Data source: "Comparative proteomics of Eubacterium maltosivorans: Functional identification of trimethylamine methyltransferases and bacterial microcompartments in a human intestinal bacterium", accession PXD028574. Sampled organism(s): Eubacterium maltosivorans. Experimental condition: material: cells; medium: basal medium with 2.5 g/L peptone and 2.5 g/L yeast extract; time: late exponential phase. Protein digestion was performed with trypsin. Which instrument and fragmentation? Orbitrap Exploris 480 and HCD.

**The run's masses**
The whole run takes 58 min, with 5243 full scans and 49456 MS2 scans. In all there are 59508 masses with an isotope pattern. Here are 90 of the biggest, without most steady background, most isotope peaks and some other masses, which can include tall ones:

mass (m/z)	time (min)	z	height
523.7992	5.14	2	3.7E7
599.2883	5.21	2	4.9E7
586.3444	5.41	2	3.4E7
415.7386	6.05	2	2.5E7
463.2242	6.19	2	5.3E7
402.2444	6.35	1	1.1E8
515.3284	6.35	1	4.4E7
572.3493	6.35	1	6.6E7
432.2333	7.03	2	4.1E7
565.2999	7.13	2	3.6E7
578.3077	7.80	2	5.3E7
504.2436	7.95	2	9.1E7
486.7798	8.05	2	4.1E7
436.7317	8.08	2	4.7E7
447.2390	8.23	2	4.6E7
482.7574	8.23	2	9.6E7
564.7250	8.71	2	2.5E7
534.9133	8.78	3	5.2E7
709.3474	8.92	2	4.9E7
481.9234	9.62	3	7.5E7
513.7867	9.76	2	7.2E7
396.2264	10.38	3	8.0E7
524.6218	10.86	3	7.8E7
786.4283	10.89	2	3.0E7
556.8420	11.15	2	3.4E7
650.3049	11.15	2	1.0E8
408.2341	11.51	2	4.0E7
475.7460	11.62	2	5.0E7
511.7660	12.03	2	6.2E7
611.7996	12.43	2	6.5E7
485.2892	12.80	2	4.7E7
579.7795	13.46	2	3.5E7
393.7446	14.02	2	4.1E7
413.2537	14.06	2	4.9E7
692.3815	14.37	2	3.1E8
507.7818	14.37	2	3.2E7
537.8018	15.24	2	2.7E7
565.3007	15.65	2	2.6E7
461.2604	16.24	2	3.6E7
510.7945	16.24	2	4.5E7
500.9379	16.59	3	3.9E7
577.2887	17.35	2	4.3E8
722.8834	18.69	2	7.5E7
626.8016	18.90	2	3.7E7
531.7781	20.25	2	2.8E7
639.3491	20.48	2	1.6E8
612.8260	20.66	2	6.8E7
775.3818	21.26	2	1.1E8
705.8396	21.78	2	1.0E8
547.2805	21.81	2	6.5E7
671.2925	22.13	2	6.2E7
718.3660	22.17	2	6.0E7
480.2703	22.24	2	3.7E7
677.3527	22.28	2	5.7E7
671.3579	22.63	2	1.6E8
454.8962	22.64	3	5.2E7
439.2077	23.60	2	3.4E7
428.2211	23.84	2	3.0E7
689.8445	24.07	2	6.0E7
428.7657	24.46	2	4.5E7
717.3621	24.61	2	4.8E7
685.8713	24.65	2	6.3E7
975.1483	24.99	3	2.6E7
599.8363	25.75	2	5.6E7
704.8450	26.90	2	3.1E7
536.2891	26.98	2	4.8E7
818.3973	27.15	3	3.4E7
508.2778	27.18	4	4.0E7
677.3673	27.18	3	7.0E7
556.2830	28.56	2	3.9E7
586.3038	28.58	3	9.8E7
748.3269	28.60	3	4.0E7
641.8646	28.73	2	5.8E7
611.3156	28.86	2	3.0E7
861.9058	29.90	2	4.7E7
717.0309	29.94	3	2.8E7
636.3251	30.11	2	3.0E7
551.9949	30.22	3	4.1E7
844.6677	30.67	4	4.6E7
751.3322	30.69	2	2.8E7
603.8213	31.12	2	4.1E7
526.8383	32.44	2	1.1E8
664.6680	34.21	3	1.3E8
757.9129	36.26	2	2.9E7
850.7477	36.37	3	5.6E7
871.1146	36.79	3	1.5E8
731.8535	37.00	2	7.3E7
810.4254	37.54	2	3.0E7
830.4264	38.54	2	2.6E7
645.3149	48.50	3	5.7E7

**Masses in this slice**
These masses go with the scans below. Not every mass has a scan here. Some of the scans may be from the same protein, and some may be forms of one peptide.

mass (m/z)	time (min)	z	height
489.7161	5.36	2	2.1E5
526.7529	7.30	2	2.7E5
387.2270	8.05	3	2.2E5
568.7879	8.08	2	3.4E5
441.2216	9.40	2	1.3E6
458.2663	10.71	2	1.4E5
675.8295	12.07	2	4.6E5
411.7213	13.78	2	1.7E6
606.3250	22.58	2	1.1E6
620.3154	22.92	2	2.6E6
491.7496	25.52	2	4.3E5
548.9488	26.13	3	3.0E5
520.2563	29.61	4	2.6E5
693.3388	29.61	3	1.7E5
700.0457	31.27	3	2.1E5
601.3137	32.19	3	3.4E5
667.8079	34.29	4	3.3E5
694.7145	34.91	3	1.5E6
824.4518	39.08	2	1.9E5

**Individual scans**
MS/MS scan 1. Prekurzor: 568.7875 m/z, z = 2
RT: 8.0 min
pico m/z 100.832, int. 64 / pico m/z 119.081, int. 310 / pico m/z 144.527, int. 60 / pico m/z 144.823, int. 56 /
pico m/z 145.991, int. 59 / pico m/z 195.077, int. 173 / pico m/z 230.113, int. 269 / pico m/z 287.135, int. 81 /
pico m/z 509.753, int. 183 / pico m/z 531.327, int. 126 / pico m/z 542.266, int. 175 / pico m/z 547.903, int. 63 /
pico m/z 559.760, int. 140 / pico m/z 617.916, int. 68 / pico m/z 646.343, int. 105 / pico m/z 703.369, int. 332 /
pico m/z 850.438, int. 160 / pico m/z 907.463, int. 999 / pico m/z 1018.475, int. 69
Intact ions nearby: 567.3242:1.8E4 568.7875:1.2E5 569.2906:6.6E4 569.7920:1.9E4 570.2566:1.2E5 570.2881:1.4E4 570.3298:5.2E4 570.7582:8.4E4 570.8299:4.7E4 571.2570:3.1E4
Peak identities:
y8	907.463
y6	703.369
b2	230.113
y9-NH3++	509.753
y7	850.438
y4	531.327
y5	646.343
b3	287.135
Candidates: {"TQGFGDEVKR": 0.99}

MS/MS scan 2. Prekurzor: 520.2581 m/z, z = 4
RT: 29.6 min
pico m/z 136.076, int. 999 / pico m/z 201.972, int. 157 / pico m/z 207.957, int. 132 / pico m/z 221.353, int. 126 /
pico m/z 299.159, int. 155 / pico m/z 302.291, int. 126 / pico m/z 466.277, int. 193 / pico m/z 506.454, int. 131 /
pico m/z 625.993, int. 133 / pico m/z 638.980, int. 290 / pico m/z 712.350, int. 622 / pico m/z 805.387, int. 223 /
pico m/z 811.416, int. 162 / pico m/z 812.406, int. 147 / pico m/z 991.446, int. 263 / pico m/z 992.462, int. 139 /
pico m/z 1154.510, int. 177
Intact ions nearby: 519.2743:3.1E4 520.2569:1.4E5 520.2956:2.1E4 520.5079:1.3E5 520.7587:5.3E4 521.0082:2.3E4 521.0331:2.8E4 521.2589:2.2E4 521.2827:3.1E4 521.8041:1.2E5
Peak identities:
imm. Y	136.076
y5	712.350
y16+++	638.980
b7	805.387
y3	466.277
b10	1154.510
y6	811.416
y4++	299.159
Candidates: {"YGVRAEEYADLVDMYRK": 0.90}

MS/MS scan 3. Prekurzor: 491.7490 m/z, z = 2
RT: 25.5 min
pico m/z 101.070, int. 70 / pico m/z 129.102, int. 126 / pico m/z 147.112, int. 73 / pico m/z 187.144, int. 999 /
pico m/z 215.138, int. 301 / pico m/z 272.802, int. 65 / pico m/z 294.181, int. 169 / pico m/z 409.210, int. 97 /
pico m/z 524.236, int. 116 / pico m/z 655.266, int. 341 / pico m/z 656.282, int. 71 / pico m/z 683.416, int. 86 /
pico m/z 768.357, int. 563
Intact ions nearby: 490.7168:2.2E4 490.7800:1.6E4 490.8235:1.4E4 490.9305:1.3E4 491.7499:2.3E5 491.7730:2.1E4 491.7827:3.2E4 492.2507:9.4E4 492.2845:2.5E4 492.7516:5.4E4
Peak identities:
a2	187.144
y6	768.357
y5	655.266
b2	215.138
y2	294.181
y1-H2O	129.102
y4	524.236
y3	409.210
y1	147.112
Candidates: {"TLIMDDFK": 0.99}

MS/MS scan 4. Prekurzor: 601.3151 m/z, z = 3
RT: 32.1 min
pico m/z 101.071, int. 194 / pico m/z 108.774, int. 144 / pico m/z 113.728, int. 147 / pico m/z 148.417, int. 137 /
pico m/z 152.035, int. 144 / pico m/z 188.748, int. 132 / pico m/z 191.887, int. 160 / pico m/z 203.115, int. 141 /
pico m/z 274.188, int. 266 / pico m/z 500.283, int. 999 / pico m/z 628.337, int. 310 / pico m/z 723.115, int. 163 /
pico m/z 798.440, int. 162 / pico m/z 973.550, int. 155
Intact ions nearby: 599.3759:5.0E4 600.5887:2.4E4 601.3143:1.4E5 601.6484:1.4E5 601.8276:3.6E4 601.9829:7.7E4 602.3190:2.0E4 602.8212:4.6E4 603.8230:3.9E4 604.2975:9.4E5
Peak identities:
y4	500.283
y5	628.337
y2	274.188
imm. Q	101.071
y7	798.440
Candidates: {"IGVAQAFMGEGLQPEVR": 0.90}

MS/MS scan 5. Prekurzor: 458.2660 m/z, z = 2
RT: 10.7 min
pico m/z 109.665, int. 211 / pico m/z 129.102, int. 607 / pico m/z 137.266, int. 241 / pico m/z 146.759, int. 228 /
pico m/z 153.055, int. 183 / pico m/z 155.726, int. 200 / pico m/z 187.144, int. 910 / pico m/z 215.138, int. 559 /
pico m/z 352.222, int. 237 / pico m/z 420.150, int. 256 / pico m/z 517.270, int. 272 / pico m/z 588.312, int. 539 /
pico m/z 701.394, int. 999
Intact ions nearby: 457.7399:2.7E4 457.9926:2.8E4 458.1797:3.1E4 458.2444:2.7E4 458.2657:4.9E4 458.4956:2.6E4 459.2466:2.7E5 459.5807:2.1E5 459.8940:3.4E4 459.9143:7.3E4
Peak identities:
y7	701.394
a2	187.144
b2	215.138
y6	588.312
y5	517.270
Candidates: {"TILASASPR": 0.90}

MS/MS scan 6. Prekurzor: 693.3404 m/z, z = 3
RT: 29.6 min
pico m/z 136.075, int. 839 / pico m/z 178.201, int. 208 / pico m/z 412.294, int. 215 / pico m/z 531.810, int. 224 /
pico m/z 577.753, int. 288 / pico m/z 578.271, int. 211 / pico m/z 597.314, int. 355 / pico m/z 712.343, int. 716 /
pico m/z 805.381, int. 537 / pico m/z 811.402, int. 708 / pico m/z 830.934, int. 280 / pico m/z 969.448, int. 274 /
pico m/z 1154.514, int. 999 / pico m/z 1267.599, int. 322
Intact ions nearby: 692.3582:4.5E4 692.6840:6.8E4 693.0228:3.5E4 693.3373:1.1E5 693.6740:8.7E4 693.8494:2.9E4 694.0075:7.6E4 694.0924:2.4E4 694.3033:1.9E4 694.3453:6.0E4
Same neutral mass as scan 2, in a different charge state and at about the same time. Recurring here: scan 2's b7, b10, y5 and y6.
Peak identities:
b10	1154.514
imm. Y	136.075
y5	712.343
y6	811.402
b7	805.381
y4	597.314
b11	1267.599
b10++	577.753
Candidates: {"YGVRAEEYADLVDMYRK": 0.90}

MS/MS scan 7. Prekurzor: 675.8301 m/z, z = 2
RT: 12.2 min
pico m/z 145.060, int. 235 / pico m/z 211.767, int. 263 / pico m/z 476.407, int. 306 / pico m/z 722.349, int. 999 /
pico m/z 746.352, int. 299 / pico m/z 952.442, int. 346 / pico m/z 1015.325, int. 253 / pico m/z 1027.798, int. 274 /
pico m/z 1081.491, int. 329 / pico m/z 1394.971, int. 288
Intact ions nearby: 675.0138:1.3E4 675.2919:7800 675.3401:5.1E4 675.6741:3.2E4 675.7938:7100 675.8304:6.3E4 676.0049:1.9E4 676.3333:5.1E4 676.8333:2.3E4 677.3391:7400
Peak identities:
y6	722.349
y8	952.442
y9	1081.491
Candidates: {"VAVETEPASEYR": 0.90}

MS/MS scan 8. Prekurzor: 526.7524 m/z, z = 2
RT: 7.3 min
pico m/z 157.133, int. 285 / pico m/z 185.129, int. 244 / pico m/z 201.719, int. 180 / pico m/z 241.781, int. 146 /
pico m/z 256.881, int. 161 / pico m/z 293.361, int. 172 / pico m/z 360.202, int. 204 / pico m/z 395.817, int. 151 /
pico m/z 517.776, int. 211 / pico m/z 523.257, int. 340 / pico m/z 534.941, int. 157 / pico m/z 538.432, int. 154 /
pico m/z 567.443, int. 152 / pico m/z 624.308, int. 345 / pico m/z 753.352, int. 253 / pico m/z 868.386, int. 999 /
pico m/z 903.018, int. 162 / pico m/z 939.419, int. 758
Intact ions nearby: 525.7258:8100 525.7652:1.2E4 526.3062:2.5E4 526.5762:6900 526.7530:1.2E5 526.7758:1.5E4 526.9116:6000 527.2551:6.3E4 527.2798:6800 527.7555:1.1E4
Peak identities:
y7	868.386
y8	939.419
y5	624.308
y4	523.257
a2	157.133
y6	753.352
b2	185.129
y3	360.202
Candidates: {"IADETYGQR": 0.99}

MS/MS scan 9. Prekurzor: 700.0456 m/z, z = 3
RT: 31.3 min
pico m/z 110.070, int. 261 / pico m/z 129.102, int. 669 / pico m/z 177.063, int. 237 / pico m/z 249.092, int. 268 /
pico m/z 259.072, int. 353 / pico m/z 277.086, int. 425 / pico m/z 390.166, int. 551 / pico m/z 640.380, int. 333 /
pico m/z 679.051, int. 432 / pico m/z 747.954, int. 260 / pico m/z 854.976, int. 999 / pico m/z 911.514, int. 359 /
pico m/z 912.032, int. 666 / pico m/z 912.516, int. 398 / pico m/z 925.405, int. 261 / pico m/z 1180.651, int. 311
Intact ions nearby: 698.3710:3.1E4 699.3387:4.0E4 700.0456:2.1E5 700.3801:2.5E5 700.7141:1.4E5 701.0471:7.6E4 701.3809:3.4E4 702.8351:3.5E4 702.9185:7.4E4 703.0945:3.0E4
Peak identities:
y15++	854.976
y1-H2O	129.102
b3	390.166
b2	277.086
y16++	911.514
b2-H2O	259.072
y11++	640.380
y10	1180.651
a2	249.092
imm. H	110.070
Candidates: {"M[+15.9949]ELSQLTVHEINGLIEKK": 0.60, "other": 0.40}

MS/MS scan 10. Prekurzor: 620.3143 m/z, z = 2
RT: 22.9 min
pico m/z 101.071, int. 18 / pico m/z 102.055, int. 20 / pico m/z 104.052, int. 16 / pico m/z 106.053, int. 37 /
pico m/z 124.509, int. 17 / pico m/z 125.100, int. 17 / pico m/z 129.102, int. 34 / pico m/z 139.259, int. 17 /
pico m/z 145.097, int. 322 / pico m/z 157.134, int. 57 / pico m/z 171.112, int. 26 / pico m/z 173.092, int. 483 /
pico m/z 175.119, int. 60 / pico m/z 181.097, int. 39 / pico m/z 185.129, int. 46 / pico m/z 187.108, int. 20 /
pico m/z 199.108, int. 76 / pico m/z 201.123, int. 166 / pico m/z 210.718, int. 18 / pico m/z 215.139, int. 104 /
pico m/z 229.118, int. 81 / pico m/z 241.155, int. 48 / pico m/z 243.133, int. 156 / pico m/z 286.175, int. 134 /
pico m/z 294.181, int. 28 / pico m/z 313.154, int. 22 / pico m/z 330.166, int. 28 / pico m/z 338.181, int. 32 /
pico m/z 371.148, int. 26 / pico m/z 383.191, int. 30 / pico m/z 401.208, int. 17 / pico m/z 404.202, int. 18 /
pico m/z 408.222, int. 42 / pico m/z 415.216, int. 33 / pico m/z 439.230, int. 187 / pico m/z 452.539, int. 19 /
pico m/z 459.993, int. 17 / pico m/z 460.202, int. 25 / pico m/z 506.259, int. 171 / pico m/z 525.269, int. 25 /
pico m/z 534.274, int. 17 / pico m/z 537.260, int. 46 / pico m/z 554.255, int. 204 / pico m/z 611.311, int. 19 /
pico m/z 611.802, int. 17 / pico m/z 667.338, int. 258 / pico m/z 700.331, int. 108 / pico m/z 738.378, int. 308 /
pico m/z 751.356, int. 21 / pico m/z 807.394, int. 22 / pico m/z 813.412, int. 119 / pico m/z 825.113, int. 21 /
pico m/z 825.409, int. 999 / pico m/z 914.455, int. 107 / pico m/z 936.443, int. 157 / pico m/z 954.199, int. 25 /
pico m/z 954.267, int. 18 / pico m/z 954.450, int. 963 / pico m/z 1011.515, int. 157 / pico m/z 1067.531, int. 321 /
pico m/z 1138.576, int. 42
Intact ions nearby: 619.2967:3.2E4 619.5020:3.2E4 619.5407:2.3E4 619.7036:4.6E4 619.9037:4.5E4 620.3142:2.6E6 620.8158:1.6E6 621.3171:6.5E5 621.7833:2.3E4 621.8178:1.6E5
Peak identities:
y7	825.409
y8	954.450
b2	173.092
a2	145.097
y9	1067.531
y6	738.378
y5	667.338
y4	554.255
y3	439.230
y8-H2O	936.443
int IE	243.133
b3	286.175
int IE-CO	215.139
y1	175.119
int AI-CO	157.134
int AI	185.129
y10	1138.576
b4	415.216
y2	338.181
int IES	330.166
y9-H2O++	525.269
y7-H2O	807.394
imm. E	102.055
parent-H2O++	611.311
y7-H2O++	404.202
y9++	534.274
parent-NH3++	611.802
Candidates: {"TAIESAIDTYR": 0.99}
Probable co-eluting peptide: VEPTIYEFNK/2 at m/z 620.31, with b2 229.118, y3 408.222, y5 700.331, y6 813.412, y7 914.455, y8 1011.515

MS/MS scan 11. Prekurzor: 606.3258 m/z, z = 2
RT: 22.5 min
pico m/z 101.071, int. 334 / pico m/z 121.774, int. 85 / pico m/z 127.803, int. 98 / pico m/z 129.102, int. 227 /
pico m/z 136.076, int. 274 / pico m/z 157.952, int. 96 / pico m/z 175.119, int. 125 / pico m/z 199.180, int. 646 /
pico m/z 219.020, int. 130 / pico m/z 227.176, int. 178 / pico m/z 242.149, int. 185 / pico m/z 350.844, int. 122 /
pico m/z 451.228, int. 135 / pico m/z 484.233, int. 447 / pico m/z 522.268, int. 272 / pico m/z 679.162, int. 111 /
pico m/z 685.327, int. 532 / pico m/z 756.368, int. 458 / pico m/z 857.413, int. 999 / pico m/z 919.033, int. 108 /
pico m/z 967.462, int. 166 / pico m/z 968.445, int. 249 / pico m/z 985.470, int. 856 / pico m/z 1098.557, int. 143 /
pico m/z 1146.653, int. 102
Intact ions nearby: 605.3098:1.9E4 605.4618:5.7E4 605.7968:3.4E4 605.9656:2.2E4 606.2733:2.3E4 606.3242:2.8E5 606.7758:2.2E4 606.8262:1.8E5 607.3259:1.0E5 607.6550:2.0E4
Peak identities:
y7	857.413
y8	985.470
a2	199.180
y5	685.327
y6	756.368
y8-H2O++	484.233
imm. Q	101.071
imm. Y	136.076
y4	522.268
y8-NH3	968.445
int LQ	242.149
b2	227.176
y8-H2O	967.462
y9	1098.557
y3	451.228
y1	175.119
Candidates: {"ILQTAYAFER": 0.99}

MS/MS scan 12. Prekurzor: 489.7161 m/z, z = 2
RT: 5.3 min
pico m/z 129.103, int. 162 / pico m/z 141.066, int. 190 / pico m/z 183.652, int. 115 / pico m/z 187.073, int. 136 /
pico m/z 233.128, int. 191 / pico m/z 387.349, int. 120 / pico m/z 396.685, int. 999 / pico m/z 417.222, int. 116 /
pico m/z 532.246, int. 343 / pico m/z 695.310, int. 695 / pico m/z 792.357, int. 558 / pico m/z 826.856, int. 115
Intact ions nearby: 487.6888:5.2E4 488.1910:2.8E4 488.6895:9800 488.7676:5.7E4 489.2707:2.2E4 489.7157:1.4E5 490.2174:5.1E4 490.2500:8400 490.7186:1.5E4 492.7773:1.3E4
Peak identities:
y6++	396.685
y5	695.310
y6	792.357
y4	532.246
b2	187.073
y3	417.222
Candidates: {"ADPYDNQR": 0.99}

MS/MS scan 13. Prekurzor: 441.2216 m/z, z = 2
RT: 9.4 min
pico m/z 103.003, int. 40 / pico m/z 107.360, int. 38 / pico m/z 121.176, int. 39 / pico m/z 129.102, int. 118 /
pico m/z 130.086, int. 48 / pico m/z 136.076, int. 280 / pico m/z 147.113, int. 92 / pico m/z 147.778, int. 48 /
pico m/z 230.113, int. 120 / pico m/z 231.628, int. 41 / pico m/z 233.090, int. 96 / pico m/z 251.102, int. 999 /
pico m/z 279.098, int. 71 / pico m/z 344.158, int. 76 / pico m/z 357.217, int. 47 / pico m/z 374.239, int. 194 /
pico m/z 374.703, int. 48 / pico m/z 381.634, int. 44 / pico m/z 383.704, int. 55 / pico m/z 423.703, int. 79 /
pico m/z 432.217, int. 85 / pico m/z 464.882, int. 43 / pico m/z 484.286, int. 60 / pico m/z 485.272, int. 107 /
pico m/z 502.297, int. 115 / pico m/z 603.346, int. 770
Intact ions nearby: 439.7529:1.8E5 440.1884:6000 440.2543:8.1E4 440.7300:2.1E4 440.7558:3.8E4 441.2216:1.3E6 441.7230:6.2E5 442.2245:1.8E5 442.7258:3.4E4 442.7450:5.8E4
Peak identities:
a2	251.102
y5	603.346
imm. Y	136.076
y3	374.239
int TQ	230.113
y1-H2O	129.102
y4	502.297
y4-NH3	485.272
y1	147.113
parent-H2O++	432.217
int TQN	344.158
b2	279.098
y4-H2O	484.286
y6++	383.704
y6-H2O++	374.703
y1-NH3	130.086
y3-NH3	357.217
Candidates: {"DYTQNLK": 0.99}

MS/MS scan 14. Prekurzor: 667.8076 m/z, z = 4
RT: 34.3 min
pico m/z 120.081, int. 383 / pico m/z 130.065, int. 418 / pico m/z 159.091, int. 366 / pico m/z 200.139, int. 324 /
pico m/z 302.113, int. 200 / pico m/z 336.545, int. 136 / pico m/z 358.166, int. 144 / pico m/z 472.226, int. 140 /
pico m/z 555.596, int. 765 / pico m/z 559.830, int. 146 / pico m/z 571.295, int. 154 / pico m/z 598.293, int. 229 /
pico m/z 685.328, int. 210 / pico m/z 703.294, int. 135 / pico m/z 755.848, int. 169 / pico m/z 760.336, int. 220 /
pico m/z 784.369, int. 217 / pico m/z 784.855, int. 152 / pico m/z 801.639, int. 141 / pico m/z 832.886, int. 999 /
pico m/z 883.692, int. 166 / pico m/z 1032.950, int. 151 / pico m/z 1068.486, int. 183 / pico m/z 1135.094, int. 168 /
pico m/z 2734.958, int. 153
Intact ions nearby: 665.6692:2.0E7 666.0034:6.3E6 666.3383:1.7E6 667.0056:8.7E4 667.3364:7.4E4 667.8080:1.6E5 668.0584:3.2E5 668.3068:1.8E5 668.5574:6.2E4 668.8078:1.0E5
Peak identities:
y15++	832.886
y15+++	555.596
imm. F	120.081
imm. W	159.091
a2	200.139
y10++	598.293
y14++	784.369
b6-H2O	685.328
int DW	302.113
y13++	755.848
b5-NH3	571.295
b4-NH3	472.226
Candidates: {"QVFNVDWDPGDAEKGGYDHFMLK": 0.60, "other": 0.40}

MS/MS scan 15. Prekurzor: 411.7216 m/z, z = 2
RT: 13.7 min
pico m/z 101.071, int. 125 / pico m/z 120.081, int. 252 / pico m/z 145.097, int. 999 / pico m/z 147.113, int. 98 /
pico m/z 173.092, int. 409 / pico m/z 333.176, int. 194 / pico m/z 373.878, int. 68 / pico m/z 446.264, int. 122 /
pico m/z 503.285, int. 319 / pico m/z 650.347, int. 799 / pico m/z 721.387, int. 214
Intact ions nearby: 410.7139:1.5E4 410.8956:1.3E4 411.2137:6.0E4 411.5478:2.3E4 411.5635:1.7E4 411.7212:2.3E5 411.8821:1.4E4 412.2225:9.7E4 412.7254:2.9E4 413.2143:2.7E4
Peak identities:
a2	145.097
y6	650.347
b2	173.092
y5	503.285
imm. F	120.081
y7	721.387
y3	333.176
y4	446.264
y1	147.113
Candidates: {"TAFGIGEK": 0.99}

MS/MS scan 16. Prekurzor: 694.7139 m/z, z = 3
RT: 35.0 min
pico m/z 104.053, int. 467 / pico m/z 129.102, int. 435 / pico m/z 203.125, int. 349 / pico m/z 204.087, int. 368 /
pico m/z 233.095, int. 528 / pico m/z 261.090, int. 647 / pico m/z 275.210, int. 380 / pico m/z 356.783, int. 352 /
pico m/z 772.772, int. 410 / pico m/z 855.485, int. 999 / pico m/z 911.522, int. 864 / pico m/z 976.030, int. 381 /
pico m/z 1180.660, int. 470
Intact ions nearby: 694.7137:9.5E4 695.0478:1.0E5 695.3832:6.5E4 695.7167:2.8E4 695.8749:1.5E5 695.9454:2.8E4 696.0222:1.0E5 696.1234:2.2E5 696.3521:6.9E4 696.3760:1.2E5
Peak identities:
y16++	911.522
b2	261.090
a2	233.095
y10	1180.660
imm. M	104.053
y1-H2O	129.102
y17++	976.030
y2	275.210
Candidates: {"MELSQLTVHEINGLIEKK": 0.60, "other": 0.40}

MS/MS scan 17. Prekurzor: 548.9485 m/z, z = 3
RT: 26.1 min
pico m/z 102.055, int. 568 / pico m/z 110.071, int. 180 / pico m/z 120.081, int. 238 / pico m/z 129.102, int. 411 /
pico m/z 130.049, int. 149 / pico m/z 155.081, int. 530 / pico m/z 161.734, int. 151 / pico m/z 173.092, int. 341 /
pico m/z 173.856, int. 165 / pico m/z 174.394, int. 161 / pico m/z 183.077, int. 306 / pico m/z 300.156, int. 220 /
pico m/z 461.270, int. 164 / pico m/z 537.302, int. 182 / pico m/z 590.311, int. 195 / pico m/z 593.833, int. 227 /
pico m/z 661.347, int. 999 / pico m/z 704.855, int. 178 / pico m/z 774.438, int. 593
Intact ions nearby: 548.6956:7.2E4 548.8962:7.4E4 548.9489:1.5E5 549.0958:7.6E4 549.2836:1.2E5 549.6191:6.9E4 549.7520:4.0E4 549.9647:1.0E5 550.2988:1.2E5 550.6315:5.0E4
Peak identities:
y6	661.347
y7	774.438
a1	102.055
y1-H2O	129.102
a2	173.092
b2-H2O	183.077
y11++	593.833
int LDA	300.156
y5	590.311
y10++	537.302
y4	461.270
Candidates: {"EAEELDALIAEEGKK": 0.90}

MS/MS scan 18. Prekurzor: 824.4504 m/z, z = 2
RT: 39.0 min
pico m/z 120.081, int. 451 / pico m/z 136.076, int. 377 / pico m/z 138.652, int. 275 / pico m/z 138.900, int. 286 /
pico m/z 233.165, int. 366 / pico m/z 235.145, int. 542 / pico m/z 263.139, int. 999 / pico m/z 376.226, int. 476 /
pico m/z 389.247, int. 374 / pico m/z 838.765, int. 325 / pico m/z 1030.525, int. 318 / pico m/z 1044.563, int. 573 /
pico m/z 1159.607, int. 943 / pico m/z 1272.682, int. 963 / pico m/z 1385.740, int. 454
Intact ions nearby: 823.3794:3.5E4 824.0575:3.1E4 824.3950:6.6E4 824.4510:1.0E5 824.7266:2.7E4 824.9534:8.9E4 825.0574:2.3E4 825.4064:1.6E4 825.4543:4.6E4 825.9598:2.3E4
Peak identities:
b2	263.139
y11	1272.682
y10	1159.607
y9	1044.563
a2	235.145
b3	376.226
y12	1385.740
imm. Y	136.076
y3	389.247
Candidates: {"VYLLDNDEIAILTR": 0.90}

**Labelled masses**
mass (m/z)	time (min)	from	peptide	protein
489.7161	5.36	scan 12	ADPYDNQR	Transglutaminase (A0A4P9C6Z5)
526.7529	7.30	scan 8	IADETYGQR	Transglutaminase (A0A4P9C6Z5)
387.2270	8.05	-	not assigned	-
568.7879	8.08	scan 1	TQGFGDEVKR	gatA
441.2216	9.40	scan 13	DYTQNLK	gatA
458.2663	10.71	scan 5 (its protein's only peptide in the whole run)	TILASASPR	dTTP/UTP pyrophosphatase (A0A4P9CAM0) (rests on one peptide)
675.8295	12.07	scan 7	VAVETEPASEYR	glmS
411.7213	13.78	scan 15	TAFGIGEK	gatA
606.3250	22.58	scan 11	ILQTAYAFER	gatA
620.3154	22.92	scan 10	TAIESAIDTYR	gatA
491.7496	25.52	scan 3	TLIMDDFK	gatA
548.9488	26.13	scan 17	EAEELDALIAEEGKK	gatA
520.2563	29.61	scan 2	YGVRAEEYADLVDMYRK	gatA
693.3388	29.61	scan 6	YGVRAEEYADLVDMYRK	gatA
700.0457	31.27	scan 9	M[+15.9949]ELSQLTVHEINGLIEKK (uncertain)	gatA, if the peptide is right
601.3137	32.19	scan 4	IGVAQAFMGEGLQPEVR	gatA
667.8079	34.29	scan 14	QVFNVDWDPGDAEKGGYDHFMLK (uncertain)	glmS, if the peptide is right
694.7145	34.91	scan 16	MELSQLTVHEINGLIEKK (uncertain)	gatA, if the peptide is right
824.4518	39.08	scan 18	VYLLDNDEIAILTR	glmS

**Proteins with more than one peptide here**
- Scans 1, 2, 3, 4, 6, 10, 11, 13, 15 and 17: 9 peptides of Glutamyl-tRNA(Gln) amidotransferase subunit A (gatA, A0A4P9CEA7). These scans cover residues 54-68, 247-253, 261-288, 329-345, 348-357, 383-390, 407-414 and 466-475 of its 487 residues. Scans 9 and 16 may belong here too.
- Scans 7 and 18: 2 peptides of Glutamine--fructose-6-phosphate aminotransferase [isomerizing] (glmS, A0A4P9CAF1). These scans cover residues 204-217 and 320-331 of its 608 residues. Scan 14 may belong here too.
- Scans 8 and 12: 2 peptides of Transglutaminase (CPZ25_007980, A0A4P9C6Z5). These scans cover residues 203-211 and 419-426 of its 454 residues.